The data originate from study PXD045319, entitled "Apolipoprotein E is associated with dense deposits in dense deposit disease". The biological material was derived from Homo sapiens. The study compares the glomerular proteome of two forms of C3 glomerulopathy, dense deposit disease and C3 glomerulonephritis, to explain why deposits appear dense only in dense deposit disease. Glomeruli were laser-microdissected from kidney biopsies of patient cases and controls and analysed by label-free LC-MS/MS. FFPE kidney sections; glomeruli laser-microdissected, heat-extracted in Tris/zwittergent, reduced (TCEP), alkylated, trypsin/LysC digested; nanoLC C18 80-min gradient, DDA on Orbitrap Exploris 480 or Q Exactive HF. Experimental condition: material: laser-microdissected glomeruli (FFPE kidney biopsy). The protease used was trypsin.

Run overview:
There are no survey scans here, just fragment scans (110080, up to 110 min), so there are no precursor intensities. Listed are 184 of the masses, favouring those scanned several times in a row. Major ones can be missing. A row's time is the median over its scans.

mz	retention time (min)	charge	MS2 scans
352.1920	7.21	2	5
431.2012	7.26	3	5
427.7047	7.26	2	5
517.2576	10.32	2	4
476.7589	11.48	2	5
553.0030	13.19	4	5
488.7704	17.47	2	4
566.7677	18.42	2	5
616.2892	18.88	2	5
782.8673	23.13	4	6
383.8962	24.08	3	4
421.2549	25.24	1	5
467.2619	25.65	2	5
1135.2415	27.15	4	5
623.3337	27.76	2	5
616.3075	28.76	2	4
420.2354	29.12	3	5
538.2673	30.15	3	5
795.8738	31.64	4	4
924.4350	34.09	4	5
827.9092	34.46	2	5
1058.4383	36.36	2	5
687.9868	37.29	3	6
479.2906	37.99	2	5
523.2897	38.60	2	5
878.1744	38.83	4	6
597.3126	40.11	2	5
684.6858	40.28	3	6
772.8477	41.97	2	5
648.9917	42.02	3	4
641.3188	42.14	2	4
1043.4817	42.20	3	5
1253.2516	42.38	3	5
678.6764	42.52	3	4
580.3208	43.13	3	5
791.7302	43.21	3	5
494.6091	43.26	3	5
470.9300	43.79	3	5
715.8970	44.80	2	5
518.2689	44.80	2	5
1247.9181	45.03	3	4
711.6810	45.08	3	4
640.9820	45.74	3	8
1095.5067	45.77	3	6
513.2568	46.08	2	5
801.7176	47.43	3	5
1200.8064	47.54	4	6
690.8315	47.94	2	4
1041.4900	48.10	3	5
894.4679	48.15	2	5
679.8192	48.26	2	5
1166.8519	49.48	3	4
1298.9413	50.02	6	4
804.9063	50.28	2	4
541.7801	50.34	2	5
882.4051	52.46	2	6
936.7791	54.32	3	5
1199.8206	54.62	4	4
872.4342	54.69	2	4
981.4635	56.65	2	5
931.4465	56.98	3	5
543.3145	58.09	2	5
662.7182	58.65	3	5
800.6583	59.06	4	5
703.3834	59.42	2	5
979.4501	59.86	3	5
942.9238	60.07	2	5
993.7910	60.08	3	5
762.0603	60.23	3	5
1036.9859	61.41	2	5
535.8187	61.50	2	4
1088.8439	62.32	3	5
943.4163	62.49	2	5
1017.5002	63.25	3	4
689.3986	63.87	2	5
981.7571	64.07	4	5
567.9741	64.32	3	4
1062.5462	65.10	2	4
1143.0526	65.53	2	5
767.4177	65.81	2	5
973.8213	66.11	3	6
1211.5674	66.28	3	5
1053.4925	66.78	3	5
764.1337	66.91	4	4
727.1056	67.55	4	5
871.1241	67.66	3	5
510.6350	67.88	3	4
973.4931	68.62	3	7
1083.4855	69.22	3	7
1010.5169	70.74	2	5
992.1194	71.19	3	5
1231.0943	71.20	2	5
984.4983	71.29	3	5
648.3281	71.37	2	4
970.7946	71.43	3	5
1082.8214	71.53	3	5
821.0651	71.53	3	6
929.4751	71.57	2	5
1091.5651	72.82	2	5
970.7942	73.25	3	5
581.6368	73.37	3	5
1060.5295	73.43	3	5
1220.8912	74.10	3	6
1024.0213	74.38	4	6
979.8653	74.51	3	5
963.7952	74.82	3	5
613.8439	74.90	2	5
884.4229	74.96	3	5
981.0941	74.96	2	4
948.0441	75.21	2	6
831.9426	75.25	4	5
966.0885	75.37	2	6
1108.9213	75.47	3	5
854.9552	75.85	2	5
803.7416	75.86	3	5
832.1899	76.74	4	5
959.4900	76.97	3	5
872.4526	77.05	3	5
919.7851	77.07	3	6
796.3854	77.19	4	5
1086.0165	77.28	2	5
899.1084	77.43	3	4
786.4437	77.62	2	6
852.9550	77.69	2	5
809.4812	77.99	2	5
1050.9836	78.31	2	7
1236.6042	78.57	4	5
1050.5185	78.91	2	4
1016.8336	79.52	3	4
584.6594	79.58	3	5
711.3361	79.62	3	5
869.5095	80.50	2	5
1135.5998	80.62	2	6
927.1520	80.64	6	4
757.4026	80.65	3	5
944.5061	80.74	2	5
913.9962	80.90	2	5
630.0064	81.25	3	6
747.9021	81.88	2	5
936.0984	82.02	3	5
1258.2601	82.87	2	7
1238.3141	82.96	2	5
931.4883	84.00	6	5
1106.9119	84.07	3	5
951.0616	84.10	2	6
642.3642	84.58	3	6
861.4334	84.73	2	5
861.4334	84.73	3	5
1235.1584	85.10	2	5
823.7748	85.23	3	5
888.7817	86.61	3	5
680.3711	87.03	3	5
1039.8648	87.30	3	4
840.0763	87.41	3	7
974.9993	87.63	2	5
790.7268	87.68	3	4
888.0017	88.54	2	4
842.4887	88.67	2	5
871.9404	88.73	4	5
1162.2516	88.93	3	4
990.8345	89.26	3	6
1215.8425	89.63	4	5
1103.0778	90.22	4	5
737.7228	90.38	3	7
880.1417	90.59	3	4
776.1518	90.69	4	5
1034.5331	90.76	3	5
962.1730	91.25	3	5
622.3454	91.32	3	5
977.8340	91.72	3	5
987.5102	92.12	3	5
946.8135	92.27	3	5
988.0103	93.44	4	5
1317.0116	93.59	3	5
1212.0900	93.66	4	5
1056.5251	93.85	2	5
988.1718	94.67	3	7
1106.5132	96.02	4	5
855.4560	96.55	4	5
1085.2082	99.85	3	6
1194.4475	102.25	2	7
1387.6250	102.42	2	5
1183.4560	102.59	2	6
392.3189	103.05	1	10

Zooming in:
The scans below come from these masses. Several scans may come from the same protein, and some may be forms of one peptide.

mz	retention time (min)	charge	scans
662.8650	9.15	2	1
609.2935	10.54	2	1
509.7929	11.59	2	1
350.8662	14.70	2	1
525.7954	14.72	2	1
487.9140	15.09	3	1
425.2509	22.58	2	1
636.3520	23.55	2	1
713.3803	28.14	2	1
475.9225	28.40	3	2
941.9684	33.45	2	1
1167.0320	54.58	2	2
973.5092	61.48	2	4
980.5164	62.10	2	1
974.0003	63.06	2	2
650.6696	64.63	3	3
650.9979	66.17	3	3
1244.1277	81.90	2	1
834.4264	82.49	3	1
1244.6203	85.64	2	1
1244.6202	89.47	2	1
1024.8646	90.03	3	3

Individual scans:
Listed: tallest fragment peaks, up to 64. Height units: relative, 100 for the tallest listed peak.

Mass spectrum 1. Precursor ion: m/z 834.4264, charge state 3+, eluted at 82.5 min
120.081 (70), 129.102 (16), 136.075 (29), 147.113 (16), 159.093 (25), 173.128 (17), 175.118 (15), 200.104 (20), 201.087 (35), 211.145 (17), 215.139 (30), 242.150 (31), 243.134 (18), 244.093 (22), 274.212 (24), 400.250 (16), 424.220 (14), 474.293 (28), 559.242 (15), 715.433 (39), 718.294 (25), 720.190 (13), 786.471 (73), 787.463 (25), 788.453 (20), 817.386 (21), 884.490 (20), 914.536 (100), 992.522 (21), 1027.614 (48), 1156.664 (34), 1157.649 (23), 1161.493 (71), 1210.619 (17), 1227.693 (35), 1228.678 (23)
Identified fragments:
mz,ion
147.113,y1
474.293,y4
715.433,y6
786.471,y7
914.536,y8
1027.614,y9
1156.664,y10
1227.693,y11
243.134,b2
718.294,b7
1161.493,b11
129.102,y1-18
215.139,a2
200.104,internal QA
201.087,internal AE
242.150,internal QI
244.093,internal DQ
Call: LEGDSTDLSDQIAELQAQIAE[Methyl]LK
How sure: 0.45
Other contenders: LEGDSTDLSDQIAELQAQIAELK[Methyl], 0.25; another sequence or form, 0.30
Source protein: Myosin-9 (MYH9, P35579), if the peptide is right

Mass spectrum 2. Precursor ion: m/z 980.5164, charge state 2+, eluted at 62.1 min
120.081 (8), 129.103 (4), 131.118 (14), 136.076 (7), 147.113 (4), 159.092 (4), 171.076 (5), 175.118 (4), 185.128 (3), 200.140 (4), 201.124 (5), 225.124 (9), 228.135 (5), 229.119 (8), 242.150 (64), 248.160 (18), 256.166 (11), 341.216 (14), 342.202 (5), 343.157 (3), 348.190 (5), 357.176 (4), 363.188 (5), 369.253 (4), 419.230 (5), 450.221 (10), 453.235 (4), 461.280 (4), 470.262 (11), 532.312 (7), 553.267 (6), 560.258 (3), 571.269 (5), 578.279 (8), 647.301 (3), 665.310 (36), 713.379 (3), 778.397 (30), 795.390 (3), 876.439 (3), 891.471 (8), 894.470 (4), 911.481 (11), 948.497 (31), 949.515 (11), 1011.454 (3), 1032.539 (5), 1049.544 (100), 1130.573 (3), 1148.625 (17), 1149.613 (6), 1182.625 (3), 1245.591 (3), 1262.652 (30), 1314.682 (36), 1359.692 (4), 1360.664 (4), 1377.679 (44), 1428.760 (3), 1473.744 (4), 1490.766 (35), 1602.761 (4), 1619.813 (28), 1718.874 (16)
Identified fragments: no assignments
Call: no reliable match

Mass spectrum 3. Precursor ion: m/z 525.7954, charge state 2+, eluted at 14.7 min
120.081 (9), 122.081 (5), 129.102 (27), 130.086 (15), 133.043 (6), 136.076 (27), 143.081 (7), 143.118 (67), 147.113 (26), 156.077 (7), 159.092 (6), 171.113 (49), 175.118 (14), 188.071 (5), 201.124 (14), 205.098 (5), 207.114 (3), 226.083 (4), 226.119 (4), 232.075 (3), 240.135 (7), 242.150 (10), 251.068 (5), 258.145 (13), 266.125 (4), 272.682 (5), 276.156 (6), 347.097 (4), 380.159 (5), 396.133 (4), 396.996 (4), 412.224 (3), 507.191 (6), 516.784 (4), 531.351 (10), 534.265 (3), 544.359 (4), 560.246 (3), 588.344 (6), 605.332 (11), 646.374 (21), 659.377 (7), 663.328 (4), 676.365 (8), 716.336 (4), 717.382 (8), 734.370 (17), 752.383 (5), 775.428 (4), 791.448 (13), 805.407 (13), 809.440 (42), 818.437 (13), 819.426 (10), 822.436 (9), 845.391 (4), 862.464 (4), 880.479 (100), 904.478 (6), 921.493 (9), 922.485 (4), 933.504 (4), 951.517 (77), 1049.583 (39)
Identified fragments:
mz,ion
147.113,y1
276.156,y2
531.351,y4
646.374,y5
809.440,y6
880.479,y7
951.517,y8
171.113,b2
242.150,b3
775.428,b7
904.478,b8
129.102,y1-18
130.086,y1-17
258.145,y2-18
862.464,y7-18
933.504,y8-18
143.118,a2
516.784,prec-18^2
143.081,internal AA
136.076,imm(Y)
Call: VAAYDK[Methyl]LEK
How sure: 0.85
Other contenders: another sequence or form, 0.15
Source protein: Myosin-9 (MYH9, P35579)

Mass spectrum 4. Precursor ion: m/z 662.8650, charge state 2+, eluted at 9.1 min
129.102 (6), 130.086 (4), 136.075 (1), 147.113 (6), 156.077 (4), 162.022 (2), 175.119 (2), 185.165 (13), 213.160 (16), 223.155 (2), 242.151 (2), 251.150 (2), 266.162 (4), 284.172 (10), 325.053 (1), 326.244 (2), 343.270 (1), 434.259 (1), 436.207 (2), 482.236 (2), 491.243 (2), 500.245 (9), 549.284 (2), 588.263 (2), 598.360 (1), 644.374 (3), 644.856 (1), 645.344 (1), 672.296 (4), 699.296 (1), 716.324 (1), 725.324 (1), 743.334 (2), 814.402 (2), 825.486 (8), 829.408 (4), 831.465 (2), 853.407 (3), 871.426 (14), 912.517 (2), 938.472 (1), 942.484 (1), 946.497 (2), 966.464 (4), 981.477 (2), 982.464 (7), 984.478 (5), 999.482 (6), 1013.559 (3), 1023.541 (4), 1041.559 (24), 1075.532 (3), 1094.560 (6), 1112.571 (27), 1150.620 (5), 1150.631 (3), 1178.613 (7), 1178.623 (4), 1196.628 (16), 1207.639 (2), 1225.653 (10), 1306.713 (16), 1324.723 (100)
Identified fragments:
mz,ion
147.113,y1
284.172,y2
500.245,y4
672.296,y6
814.402,y7
871.426,y8
999.482,y9
1112.571,y10
1225.653,y11
213.160,b2
326.244,b3
825.486,b8
912.517,b9
1041.559,b10
1178.613,b11
129.102,y1-18
130.086,y1-17
266.162,y2-18
482.236,y4-18
981.477,y9-18
982.464,y9-17
491.243,y9-18^2
1094.560,y10-18
1207.639,y11-18
1023.541,b10-18
185.165,a2
1013.559,a10
1150.620,a11
1324.723,prec
242.151,internal LQ
Call: VLLQGK[Methyl]GDSEHK
How sure: 0.90
Other contenders: none
Source protein: Myosin-9 (MYH9, P35579)

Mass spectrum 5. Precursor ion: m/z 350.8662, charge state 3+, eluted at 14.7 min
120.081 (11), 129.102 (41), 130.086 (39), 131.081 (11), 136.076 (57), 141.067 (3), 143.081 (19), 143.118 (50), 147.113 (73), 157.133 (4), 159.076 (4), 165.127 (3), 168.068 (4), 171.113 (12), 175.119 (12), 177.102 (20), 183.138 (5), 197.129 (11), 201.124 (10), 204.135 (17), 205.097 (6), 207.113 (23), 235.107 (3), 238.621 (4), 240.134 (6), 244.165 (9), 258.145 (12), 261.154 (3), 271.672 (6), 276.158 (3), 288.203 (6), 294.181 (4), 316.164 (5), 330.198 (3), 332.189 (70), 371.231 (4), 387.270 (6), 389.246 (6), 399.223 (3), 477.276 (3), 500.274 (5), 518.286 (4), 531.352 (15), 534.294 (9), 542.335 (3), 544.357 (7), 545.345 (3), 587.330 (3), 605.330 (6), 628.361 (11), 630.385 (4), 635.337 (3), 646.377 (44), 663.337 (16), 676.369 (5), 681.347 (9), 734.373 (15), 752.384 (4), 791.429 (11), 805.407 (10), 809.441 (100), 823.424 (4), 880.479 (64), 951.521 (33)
Same neutral mass as scan 3, in a different charge state and at about the same time. Shared peaks include scan 3's b2, y1, y2, y4, y5, y6, y7 and y8.
Identified fragments:
mz,ion
147.113,y1
276.158,y2
389.246,y3
531.352,y4
646.377,y5
809.441,y6
880.479,y7
951.521,y8
171.113,b2
129.102,y1-18
130.086,y1-17
258.145,y2-18
371.231,y3-18
628.361,y5-18
791.429,y6-18
143.118,a2
143.081,internal AA
207.113,internal AY-28
235.107,internal AY
500.274,internal DK[Methyl]LE
534.294,internal YDK[Methyl]L
136.076,imm(Y)
Call: VAAYDK[Methyl]LEK
How sure: 0.90
Other contenders: none
Source protein: Myosin-9 (MYH9, P35579)

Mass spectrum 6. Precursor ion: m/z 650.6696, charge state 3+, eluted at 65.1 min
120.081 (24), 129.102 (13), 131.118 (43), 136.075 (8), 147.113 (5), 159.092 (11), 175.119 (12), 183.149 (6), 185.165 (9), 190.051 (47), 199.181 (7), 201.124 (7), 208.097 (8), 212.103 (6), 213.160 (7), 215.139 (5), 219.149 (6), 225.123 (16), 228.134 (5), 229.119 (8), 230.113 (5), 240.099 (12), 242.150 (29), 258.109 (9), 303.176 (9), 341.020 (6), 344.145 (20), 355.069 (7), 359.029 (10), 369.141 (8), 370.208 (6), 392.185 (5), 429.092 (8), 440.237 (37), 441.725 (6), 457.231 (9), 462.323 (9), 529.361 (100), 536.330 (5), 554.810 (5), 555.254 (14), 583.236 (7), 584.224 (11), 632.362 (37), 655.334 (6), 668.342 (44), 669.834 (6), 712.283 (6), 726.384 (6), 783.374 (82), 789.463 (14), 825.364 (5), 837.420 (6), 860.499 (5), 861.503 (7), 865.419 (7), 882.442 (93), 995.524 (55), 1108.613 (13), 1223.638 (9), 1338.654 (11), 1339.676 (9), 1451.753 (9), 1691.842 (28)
Identified fragments:
mz,ion
175.119,y1
303.176,y2
440.237,y3
555.254,y4
668.342,y5
783.374,y6
392.185,y6^2
882.442,y7
441.725,y7^2
995.524,y8
1108.613,y9
554.810,y9^2
1223.638,y10
1338.654,y11
669.834,y11^2
1451.753,y12
726.384,y12^2
242.150,b2
370.208,b3
865.419,y7-17
1691.842,y14-17
225.123,b2-17
825.364,b7-17
185.165,internal LV-28
201.124,internal LD-28
213.160,internal LV
229.119,internal LD
230.113,internal QE-28
240.099,internal QE-18
258.109,internal QE
344.145,internal LDD
457.231,internal LDDL
Call: LQQELDDLLVDLDHQR
How sure: 0.99
Other contenders: none
Source protein: Myosin-9 (MYH9, P35579)

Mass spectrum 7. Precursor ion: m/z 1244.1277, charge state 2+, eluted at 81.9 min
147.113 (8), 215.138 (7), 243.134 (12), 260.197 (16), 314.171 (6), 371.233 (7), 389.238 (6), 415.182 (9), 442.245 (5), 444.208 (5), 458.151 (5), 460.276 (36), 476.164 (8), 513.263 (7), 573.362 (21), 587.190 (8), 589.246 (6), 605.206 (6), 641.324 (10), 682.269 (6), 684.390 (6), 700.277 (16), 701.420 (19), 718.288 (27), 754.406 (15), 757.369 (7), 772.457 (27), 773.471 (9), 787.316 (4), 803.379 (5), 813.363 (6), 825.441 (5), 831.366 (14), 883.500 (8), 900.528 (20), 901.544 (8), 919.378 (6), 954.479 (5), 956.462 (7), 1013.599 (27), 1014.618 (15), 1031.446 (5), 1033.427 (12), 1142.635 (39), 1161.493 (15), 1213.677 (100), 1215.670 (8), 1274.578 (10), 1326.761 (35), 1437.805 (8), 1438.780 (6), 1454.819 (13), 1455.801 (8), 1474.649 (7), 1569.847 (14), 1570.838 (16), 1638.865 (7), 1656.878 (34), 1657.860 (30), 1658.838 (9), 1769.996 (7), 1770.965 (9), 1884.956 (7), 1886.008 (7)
Identified fragments:
mz,ion
147.113,y1
260.197,y2
389.238,y3
460.276,y4
573.362,y5
701.420,y6
772.457,y7
1013.599,y9
1142.635,y10
1213.677,y11
1326.761,y12
1454.819,y13
1569.847,y14
1656.878,y15
243.134,b2
415.182,b4
718.288,b7
831.366,b8
1033.427,b10
1161.493,b11
1274.578,b12
1474.649,b14
371.233,y3-18
684.390,y6-17
1437.805,y13-17
1638.865,y15-18
700.277,b7-18
813.363,b8-18
215.138,a2
803.379,a8
314.171,internal IAE
444.208,internal LSDQ
1570.838,y14+i
Call: LEGDSTDLSDQIAELQAQIAELK
How sure: 0.99
Other contenders: none
Source protein: Myosin-9 (MYH9, P35579)

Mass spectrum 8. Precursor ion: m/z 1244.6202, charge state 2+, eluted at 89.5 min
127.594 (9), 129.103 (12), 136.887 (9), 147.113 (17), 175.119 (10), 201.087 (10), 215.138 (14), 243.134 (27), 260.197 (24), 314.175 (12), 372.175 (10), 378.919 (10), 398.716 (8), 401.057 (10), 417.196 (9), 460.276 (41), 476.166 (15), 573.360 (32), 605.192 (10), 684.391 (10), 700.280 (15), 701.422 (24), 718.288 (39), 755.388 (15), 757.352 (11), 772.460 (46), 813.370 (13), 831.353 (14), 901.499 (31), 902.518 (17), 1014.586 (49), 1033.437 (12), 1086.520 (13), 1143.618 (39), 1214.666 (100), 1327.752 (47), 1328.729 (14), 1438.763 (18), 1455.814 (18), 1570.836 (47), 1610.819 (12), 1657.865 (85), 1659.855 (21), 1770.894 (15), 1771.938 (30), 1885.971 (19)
Compared with scan 7, this peptide measures about 0.99 Da heavier. The peaks in common include that scan's b7, b10, y1, y2, y4, y5, y6 and y7. Shifted by that mass: that scan's y9 to 1014.586, y10 to 1143.618, y11 to 1214.666, y12 to 1327.752, y13 to 1455.814.
Identified fragments:
mz,ion
147.113,y1
260.197,y2
460.276,y4
573.360,y5
701.422,y6
772.460,y7
901.499,y8
1014.586,y9
1143.618,y10
1214.666,y11
1327.752,y12
1455.814,y13
1570.836,y14
1657.865,y15
1885.971,y17
243.134,b2
718.288,b7
1033.437,b10
129.103,y1-18
684.391,y6-17
1438.763,y13-17
1086.520,y20-17^2
700.280,b7-18
813.370,b8-18
215.138,a2
201.087,internal AE
372.175,internal ELQ[Deamidated]
417.196,internal STDL
Call: LEGDSTDLSDQIAELQ[Deamidated]AQIAELK
How sure: 0.99
Other contenders: none
Source protein: Myosin-9 (MYH9, P35579)

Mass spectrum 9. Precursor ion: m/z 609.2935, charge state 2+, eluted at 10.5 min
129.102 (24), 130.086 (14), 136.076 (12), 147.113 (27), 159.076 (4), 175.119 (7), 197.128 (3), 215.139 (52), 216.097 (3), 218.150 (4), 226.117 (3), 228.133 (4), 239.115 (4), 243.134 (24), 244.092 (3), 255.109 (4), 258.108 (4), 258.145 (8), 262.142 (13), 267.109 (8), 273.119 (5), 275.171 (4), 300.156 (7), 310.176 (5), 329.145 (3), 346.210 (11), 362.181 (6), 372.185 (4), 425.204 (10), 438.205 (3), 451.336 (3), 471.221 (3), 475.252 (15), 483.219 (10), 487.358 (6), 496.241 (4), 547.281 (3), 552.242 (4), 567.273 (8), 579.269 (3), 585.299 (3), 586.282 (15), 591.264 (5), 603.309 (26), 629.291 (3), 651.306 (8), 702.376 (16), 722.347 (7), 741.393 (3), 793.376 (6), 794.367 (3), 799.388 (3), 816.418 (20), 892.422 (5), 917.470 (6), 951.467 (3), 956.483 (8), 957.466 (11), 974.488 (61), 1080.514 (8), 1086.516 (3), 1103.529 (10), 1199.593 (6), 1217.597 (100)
Identified fragments:
mz,ion
147.113,y1
262.142,y2
425.204,y3
496.241,y4
567.273,y5
951.467,y8
1080.514,y9
267.109,b2
552.242,b4
651.306,b5
722.347,b6
793.376,b7
129.102,y1-18
130.086,y1-17
239.115,a2
136.076,imm(Y)
Call: HEEK[Formyl]VAAYDK
How sure: 0.90
Other contenders: none
Source protein: Myosin-9 (MYH9, P35579)

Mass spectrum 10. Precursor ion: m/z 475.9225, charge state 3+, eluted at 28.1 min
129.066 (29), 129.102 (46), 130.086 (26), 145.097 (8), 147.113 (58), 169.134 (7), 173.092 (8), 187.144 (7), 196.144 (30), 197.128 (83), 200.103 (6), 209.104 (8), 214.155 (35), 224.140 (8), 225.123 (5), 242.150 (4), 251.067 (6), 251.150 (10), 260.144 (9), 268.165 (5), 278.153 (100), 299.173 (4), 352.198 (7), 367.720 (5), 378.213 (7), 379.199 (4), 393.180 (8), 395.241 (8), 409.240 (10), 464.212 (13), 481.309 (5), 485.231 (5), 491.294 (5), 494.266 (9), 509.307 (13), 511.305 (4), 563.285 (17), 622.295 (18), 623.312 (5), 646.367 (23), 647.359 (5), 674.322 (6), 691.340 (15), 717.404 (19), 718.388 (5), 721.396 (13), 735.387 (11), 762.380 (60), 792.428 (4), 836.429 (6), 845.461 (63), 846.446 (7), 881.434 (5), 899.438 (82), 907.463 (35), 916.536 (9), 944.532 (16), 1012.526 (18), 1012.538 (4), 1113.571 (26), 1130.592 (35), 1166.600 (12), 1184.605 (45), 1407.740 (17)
Identified fragments:
mz,ion
147.113,y1
278.153,y2
393.180,y3
464.212,y4
563.285,y5
691.340,y6
762.380,y7
899.438,y8
1012.526,y9
1113.571,y10
1184.605,y11
242.150,b2
129.102,y1-18
130.086,y1-17
260.144,y2-18
674.322,y6-17
881.434,y8-18
1166.600,y11-18
224.140,b2-18
225.123,b2-17
509.307,b5-18
646.367,b6-18
717.404,b7-18
718.388,b7-17
845.461,b8-18
846.446,b8-17
944.532,b9-18
1130.592,b11-18
214.155,a2
145.097,internal AT-28
173.092,internal AT
200.103,internal AQ
209.104,internal HA
251.150,internal LH
299.173,internal AQV
352.198,internal TLH
Call: QIATLHAQVADMK
How sure: 0.99
Other contenders: none
Source protein: Myosin-9 (MYH9, P35579)

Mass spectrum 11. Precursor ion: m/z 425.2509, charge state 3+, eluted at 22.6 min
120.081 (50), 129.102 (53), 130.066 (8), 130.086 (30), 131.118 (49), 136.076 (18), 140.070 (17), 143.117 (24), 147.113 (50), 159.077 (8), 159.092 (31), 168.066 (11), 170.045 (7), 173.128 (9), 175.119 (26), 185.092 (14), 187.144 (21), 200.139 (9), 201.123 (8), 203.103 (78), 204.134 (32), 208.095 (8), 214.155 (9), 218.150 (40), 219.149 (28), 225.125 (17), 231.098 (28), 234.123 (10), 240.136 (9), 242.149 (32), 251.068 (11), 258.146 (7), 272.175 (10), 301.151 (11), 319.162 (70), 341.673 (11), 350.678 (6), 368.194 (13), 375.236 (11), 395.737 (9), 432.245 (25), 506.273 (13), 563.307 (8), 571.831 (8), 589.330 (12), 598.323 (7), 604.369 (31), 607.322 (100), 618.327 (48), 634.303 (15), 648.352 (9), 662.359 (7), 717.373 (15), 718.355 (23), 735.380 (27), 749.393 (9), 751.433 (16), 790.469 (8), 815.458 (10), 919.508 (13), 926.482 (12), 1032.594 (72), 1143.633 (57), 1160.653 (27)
Identified fragments:
mz,ion
147.113,y1
218.150,y2
648.352,y6
790.469,y7
395.737,y7^2
919.508,y8
1032.594,y9
1160.653,y10
242.149,b2
129.102,y1-18
130.086,y1-17
200.139,y2-18
201.123,y2-17
1143.633,y10-17
571.831,y10-18^2
225.125,b2-17
214.155,a2
Call: LQLEK[Methyl]VTTEAK
How sure: 0.70
Other contenders: LQLEKVTTE[Methyl]AK, 0.20
Source protein: Myosin-9 (MYH9, P35579) (or a close relative)

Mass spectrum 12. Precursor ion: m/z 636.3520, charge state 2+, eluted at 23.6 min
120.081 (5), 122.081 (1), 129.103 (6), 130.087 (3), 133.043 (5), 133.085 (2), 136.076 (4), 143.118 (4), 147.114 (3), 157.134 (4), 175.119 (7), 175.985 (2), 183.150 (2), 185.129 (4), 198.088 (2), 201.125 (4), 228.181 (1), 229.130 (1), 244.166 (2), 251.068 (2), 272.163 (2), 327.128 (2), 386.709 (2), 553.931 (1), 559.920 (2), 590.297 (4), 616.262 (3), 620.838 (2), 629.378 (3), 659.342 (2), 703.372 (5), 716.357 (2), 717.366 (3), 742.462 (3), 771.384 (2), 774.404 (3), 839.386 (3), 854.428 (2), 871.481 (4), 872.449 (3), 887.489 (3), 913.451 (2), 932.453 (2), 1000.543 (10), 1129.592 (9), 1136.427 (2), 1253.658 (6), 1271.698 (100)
Identified fragments:
mz,ion
175.119,y1
629.378,y6
742.462,y7
1000.543,y9
1129.592,y10
272.163,b2
771.384,b6
913.451,b8
229.130,y2-17
244.166,a2
1271.698,prec
Call: K[Methyl]EEELQAALAR
How sure: 0.90
Other contenders: none
Source protein: Myosin-9 (MYH9, P35579) (or a close relative)

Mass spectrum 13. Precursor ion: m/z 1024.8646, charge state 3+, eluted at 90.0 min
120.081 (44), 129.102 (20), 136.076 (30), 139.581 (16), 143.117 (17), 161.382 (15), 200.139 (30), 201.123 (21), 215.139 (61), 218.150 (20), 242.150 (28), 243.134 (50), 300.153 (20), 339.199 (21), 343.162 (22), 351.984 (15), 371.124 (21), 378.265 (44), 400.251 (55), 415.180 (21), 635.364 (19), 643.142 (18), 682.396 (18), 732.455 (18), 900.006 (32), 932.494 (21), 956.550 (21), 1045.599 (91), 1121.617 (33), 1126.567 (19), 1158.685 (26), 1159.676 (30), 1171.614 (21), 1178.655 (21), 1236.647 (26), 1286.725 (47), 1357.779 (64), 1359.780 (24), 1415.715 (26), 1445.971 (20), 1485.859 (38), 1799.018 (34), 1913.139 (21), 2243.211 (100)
Identified fragments:
mz,ion
218.150,y2
732.455,y6
1045.599,y9
1158.685,y10
1286.725,y11
1357.779,y12
1485.859,y13
1799.018,y16
900.006,y16^2
956.550,y17^2
1121.617,y20^2
1415.715,y26^2
243.134,b2
300.153,b3
415.180,b4
129.102,y1-18
200.139,y2-18
201.123,y2-17
635.364,y11-17^2
215.139,a2
242.150,internal QI
Call: LEGDSTDLSDQIAELQAQIAELK[Methyl]MQLAK
How sure: 0.30
Other contenders: LEGDSTDLSDQIAELQAQIAE[Methyl]LKMQLAK, 0.05; another sequence or form, 0.65
Source protein: Myosin-9 (MYH9, P35579), if the peptide is right

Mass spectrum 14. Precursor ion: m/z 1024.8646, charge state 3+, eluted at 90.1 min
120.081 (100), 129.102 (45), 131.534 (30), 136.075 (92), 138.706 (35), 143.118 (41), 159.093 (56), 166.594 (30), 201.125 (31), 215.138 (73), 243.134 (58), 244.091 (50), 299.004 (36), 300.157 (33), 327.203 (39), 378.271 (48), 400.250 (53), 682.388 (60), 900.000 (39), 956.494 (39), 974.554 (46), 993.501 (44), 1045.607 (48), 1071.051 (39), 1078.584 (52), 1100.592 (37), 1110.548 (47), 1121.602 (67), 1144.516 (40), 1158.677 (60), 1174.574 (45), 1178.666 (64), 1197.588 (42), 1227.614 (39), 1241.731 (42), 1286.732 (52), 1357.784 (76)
Identified fragments:
mz,ion
974.554,y8
1045.607,y9
1158.677,y10
1286.732,y11
1357.784,y12
900.000,y16^2
1121.602,y20^2
243.134,b2
300.157,b3
129.102,y1-18
201.125,y2-17
215.138,a2
Call: LEGDSTDLSDQIAELQAQIAELK[Methyl]MQLAK
How sure: 0.30
Other contenders: LEGDSTDLSDQIAELQAQIAE[Methyl]LKMQLAK, 0.05; another sequence or form, 0.65
Source protein: Myosin-9 (MYH9, P35579), if the peptide is right

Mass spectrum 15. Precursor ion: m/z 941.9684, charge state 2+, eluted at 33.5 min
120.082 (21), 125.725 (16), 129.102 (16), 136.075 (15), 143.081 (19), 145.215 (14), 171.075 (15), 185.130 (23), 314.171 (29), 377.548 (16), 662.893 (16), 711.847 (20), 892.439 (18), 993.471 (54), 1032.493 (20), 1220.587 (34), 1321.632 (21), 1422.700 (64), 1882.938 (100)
Identified fragments: no assignments
Call: none found

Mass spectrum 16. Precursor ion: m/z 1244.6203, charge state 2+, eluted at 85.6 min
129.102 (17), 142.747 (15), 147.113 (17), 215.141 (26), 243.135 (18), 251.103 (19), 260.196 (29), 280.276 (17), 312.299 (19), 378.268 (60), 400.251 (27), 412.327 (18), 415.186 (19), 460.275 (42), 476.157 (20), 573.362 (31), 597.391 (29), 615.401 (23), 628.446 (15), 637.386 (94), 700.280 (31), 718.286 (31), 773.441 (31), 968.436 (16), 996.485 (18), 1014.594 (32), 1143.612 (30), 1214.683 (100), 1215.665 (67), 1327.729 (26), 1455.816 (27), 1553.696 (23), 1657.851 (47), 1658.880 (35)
Same precursor as scan 8, but 4 min earlier. A modification may sit on another residue here, which would move the fragments between the two sites. Shared peaks include that scan's y4, y5, y9, y10, y11, y12, y13 and y15.
Identified fragments:
mz,ion
147.113,y1
260.196,y2
460.275,y4
573.362,y5
773.441,y7
1014.594,y9
1143.612,y10
1214.683,y11
1327.729,y12
1455.816,y13
1657.851,y15
243.135,b2
415.186,b4
718.286,b7
129.102,y1-18
700.280,b7-18
215.141,a2
Call: LEGDSTDLSDQIAELQAQ[Deamidated]IAELK
How sure: 0.95
Other contenders: none
Source protein: Myosin-9 (MYH9, P35579)

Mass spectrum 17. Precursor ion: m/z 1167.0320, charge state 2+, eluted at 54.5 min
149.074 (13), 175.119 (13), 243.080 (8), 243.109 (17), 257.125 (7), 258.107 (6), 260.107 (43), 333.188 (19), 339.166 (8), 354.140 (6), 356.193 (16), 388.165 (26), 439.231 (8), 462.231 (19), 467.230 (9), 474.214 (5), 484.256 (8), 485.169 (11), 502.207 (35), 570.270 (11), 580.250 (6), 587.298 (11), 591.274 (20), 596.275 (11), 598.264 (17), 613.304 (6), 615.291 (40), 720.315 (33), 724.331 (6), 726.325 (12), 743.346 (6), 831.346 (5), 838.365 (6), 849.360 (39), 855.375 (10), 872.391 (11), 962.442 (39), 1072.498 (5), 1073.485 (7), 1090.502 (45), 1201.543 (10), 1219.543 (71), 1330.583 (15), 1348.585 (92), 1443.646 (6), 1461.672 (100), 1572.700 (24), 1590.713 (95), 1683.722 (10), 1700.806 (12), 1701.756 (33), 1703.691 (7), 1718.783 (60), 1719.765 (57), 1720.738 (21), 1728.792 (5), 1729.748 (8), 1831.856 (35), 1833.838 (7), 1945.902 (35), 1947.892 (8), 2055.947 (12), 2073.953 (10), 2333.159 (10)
Identified fragments:
mz,ion
175.119,y1
333.188,y3
462.231,y4
591.274,y5
720.315,y6
849.360,y7
962.442,y8
1090.502,y9
1219.543,y10
1348.585,y11
1461.672,y12
1590.713,y13
1718.783,y14
1831.856,y15
1945.902,y16
2073.953,y17
260.107,b2
388.165,b3
502.207,b4
615.291,b5
743.346,b6
872.391,b7
831.346,y7-18
1072.498,y9-18
1073.485,y9-17
1201.543,y10-18
1330.583,y11-18
1572.700,y13-18
1701.756,y14-17
2055.947,y17-18
243.080,b2-17
598.264,b5-17
726.325,b6-17
474.214,a4
587.298,a5
243.109,internal QN
257.125,internal QQ
258.107,internal QE
356.193,internal QNI
Call: MQQNIQELEEQLEEEESAR
How sure: 0.99
Other contenders: none
Source protein: Myosin-9 (MYH9, P35579)

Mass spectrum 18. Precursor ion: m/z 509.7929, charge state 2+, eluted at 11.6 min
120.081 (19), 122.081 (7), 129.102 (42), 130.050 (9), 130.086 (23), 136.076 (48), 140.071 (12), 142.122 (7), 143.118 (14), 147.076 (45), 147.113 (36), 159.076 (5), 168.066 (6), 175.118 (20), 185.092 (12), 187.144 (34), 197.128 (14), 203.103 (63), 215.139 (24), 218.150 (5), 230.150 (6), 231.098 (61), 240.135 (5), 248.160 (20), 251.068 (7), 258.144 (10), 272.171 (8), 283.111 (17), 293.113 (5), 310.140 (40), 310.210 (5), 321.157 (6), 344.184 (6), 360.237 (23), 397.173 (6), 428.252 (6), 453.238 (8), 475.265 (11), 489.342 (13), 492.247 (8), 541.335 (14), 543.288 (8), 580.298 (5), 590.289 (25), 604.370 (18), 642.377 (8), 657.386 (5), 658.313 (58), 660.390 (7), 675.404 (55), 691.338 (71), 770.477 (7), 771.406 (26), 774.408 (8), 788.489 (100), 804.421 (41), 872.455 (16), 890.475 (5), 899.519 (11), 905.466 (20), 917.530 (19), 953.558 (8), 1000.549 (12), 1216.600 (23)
Identified fragments:
mz,ion
147.113,y1
248.160,y2
489.342,y4
604.370,y5
675.404,y6
788.489,y7
917.530,y8
231.098,b2
344.184,b3
129.102,y1-18
130.086,y1-17
230.150,y2-18
657.386,y6-18
770.477,y7-18
899.519,y8-18
203.103,a2
428.252,internal ADK[Methyl]V
Call: TELADK[Methyl]VTK
How sure: 0.85
Other contenders: another sequence or form, 0.15
Source protein: Myosin-9 (MYH9, P35579)

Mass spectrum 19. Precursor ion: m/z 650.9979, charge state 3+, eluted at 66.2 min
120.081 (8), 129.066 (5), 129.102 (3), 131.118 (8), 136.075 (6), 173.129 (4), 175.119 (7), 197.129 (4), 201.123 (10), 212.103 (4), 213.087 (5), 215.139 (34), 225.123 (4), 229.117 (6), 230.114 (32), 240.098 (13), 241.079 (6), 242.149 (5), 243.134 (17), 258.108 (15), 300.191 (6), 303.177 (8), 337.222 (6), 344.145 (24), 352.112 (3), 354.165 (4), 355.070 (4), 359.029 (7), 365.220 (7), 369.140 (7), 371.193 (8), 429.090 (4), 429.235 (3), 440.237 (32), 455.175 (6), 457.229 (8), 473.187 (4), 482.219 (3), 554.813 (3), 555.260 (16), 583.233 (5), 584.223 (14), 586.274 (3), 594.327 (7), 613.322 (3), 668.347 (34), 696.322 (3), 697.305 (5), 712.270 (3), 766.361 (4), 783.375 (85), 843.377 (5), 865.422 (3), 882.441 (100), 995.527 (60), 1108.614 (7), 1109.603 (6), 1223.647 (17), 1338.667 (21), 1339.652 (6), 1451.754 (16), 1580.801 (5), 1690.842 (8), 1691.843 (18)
Relative to scan 6, the neutral mass is about 0.98 Da heavier. Recurring here: scan 6's y6, y7, y8, y9, y9^2, y10, y11 and y12. Shifted by that mass: that scan's b2 to 243.134, b3 to 371.193.
Identified fragments:
mz,ion
175.119,y1
303.177,y2
440.237,y3
555.260,y4
668.347,y5
783.375,y6
882.441,y7
995.527,y8
1108.614,y9
554.813,y9^2
1223.647,y10
1338.667,y11
1451.754,y12
1580.801,y13
243.134,b2
371.193,b3
613.322,b5
843.377,b7
766.361,y6-17
865.422,y7-17
1690.842,y14-18
1691.843,y14-17
225.123,b2-18
354.165,b3-17
482.219,b4-18
215.139,a2
201.123,internal LD-28
229.117,internal LD
230.114,internal Q[Deamidated]Q-28
258.108,internal Q[Deamidated]Q
344.145,internal LDD
457.229,internal LDDL
473.187,internal ELDD
Call: LQ[Deamidated]QELDDLLVDLDHQR
How sure: 0.60
Other contenders: LQQ[Deamidated]ELDDLLVDLDHQR, 0.35
Source protein: Myosin-9 (MYH9, P35579)

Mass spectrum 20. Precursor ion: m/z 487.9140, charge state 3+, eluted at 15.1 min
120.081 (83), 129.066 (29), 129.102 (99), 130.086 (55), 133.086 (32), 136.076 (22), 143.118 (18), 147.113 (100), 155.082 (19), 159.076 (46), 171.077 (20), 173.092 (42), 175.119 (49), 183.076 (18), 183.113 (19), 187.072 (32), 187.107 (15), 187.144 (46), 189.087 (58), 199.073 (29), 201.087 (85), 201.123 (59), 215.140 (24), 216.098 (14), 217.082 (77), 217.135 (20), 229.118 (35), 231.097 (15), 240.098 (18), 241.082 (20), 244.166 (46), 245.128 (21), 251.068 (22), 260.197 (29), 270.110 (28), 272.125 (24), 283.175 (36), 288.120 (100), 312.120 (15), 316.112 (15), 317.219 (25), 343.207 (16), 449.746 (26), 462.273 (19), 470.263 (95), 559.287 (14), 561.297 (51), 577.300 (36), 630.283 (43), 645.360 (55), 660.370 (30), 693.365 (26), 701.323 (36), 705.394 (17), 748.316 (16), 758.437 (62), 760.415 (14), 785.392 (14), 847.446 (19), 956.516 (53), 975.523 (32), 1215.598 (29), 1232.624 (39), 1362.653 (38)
Identified fragments:
mz,ion
147.113,y1
260.197,y2
462.273,y4
577.300,y5
705.394,y6
975.523,y9
1362.653,y12
229.118,b2
129.102,y1-18
130.086,y1-17
1215.598,y11-18
201.123,a2
Call: VEEEAAQKN[Deamidated]MALK
How sure: 0.99
Other contenders: none
Source protein: Myosin-9 (MYH9, P35579)

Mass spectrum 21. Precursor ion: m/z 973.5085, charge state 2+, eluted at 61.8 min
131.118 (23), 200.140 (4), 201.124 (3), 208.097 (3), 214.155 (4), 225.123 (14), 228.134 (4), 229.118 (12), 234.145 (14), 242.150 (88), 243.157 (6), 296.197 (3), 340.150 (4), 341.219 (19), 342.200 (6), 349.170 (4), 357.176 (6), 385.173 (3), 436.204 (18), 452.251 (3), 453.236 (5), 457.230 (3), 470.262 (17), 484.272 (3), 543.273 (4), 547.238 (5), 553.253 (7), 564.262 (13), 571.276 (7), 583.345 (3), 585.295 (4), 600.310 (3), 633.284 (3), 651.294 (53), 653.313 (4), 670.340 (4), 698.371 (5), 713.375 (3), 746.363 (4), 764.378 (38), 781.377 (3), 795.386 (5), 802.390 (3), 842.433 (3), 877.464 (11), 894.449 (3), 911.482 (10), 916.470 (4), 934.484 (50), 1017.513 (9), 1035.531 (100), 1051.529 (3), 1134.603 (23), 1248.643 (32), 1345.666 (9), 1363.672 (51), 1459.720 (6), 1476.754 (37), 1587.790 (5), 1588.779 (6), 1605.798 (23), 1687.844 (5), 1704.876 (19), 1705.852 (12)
Identified fragments:
mz,ion
234.145,y2
349.170,y3
436.204,y4
564.262,y5
651.294,y6
764.378,y7
877.464,y8
934.484,y9
1035.531,y10
1134.603,y11
1248.643,y12
1363.672,y13
1476.754,y14
1605.798,y15
1704.876,y16
242.150,b2
341.219,b3
470.262,b4
583.345,b5
698.371,b6
911.482,b8
547.238,y5-17
633.284,y6-18
746.363,y7-18
916.470,y9-18
1017.513,y10-18
1345.666,y13-18
1459.720,y14-17
1587.790,y15-18
1588.779,y15-17
1687.844,y16-17
225.123,b2-17
452.251,b4-18
453.236,b4-17
795.386,b7-17
894.449,b8-17
214.155,a2
200.140,internal QV-28
201.124,internal VT
228.134,internal QV
229.118,internal VE
342.200,internal VEL
357.176,internal QVE
457.230,internal VELD
Call: LQVELDNVTGLLSQSDSK
How sure: 0.99
Other contenders: none
Source protein: Myosin-9 (MYH9, P35579)

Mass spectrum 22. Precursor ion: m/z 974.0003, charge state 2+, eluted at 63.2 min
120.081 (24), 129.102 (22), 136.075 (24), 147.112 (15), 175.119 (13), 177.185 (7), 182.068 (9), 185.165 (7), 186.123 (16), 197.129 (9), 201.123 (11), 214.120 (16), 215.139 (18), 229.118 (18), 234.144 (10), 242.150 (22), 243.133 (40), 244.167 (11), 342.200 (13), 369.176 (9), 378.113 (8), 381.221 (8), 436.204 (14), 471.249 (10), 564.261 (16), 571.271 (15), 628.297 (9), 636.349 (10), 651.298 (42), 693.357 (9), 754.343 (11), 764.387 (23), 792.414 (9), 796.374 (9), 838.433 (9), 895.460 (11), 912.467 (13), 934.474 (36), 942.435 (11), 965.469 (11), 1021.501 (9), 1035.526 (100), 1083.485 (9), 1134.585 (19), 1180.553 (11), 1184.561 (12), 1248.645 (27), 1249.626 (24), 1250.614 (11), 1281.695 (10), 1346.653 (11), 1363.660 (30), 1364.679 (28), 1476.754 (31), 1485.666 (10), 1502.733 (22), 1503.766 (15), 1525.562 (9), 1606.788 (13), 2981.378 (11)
Against scan 21, this peptide measures about 0.98 Da heavier. The peaks in common include that scan's y6, y7, y9, y10, y11, y12, y13 and y14. Shifted by that mass: that scan's b2 to 243.133, b3 to 342.200, b4 to 471.249, b8 to 912.467.
Identified fragments:
mz,ion
147.112,y1
234.144,y2
436.204,y4
564.261,y5
651.298,y6
764.387,y7
934.474,y9
1035.526,y10
1134.585,y11
1248.645,y12
1363.660,y13
1476.754,y14
243.133,b2
342.200,b3
471.249,b4
912.467,b8
129.102,y1-18
1346.653,y13-17
796.374,b7-17
215.139,a2
965.469,prec-17^2
186.123,internal NV-28
201.123,internal VT
214.120,internal NV
229.118,internal Q[Deamidated]V
Call: LQ[Deamidated]VELDNVTGLLSQSDSK
How sure: 0.98
Other contenders: none
Source protein: Myosin-9 (MYH9, P35579)

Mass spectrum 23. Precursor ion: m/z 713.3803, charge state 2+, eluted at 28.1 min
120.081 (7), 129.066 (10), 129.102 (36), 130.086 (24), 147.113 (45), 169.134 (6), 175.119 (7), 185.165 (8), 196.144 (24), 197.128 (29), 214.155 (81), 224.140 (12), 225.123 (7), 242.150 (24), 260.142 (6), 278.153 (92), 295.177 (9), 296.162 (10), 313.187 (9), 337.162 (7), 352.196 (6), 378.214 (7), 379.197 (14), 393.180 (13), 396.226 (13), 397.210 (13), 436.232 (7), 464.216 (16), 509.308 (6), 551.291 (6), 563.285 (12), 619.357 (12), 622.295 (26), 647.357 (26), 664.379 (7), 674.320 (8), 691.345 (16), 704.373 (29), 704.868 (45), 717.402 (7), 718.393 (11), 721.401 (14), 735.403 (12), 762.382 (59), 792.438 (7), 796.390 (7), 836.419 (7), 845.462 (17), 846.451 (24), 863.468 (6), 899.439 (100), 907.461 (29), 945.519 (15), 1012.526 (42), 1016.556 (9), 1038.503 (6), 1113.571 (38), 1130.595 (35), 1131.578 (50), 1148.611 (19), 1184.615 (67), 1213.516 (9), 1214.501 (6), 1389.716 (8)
The same neutral mass as scan 10, at another charge and at about the same time. The peaks in common include scan 10's y4, y5, y6, y7, y8, y9, y10 and y11.
Identified fragments:
mz,ion
147.113,y1
278.153,y2
393.180,y3
464.216,y4
563.285,y5
691.345,y6
762.382,y7
899.439,y8
1012.526,y9
1113.571,y10
1184.615,y11
242.150,b2
313.187,b3
664.379,b6
863.468,b8
1148.611,b11
129.102,y1-18
130.086,y1-17
260.142,y2-18
674.320,y6-17
224.140,b2-18
225.123,b2-17
295.177,b3-18
296.162,b3-17
396.226,b4-18
397.210,b4-17
509.308,b5-18
647.357,b6-17
717.402,b7-18
718.393,b7-17
845.462,b8-18
846.451,b8-17
945.519,b9-17
1016.556,b10-17
1130.595,b11-18
1131.578,b11-17
214.155,a2
704.373,prec-18^2
704.868,prec-17^2
337.162,internal HAQ
352.196,internal TLH
436.232,internal HAQV
Call: QIATLHAQVADMK
How sure: 0.99
Other contenders: none
Source protein: Myosin-9 (MYH9, P35579)

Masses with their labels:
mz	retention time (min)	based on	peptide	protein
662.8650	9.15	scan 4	VLLQGK[Methyl]GDSEHK	MYH9
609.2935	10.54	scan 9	HEEK[Formyl]VAAYDK	MYH9
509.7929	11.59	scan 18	TELADK[Methyl]VTK	MYH9
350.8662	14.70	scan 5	VAAYDK[Methyl]LEK	MYH9
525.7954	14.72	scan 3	VAAYDK[Methyl]LEK	MYH9
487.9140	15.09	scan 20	VEEEAAQKN[Deamidated]MALK	MYH9
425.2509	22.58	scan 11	LQLEK[Methyl]VTTEAK (site uncertain)	MYH9 (or a close relative)
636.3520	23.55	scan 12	K[Methyl]EEELQAALAR	MYH9 (or a close relative)
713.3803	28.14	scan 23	QIATLHAQVADMK	MYH9
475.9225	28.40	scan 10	QIATLHAQVADMK	MYH9
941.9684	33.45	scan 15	unlabelled	-
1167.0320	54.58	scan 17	MQQNIQELEEQLEEEESAR	MYH9
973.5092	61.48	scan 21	LQVELDNVTGLLSQSDSK	MYH9
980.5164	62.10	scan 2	unlabelled	-
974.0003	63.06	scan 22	LQ[Deamidated]VELDNVTGLLSQSDSK	MYH9
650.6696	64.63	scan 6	LQQELDDLLVDLDHQR	MYH9
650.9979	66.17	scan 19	LQ[Deamidated]QELDDLLVDLDHQR (site uncertain)	MYH9
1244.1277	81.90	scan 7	LEGDSTDLSDQIAELQAQIAELK	MYH9
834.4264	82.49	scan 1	LEGDSTDLSDQIAELQAQIAE[Methyl]LK (only a guess)	MYH9, if the peptide is right
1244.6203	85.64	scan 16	LEGDSTDLSDQIAELQAQ[Deamidated]IAELK	MYH9
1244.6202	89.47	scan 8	LEGDSTDLSDQIAELQ[Deamidated]AQIAELK	MYH9
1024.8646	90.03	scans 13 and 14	LEGDSTDLSDQIAELQAQIAELK[Methyl]MQLAK (only a guess)	MYH9, if the peptide is right

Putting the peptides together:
- Scans 3, 4, 5, 6, 7, 8, 9, 10, 11, 12, 16, 17, 18, 19, 20, 21, 22 and 23: 12 peptides of Myosin-9 (MYH9, P35579). These scans cover residues 941-959, 962-972, 1053-1075, 1081-1104, 1235-1246, 1269-1295, 1358-1370, 1401-1413 and 1418-1433 of its 1960 residues. 2 of the peptides could also come from a close relative. Scans 1, 13 and 14 may belong here too.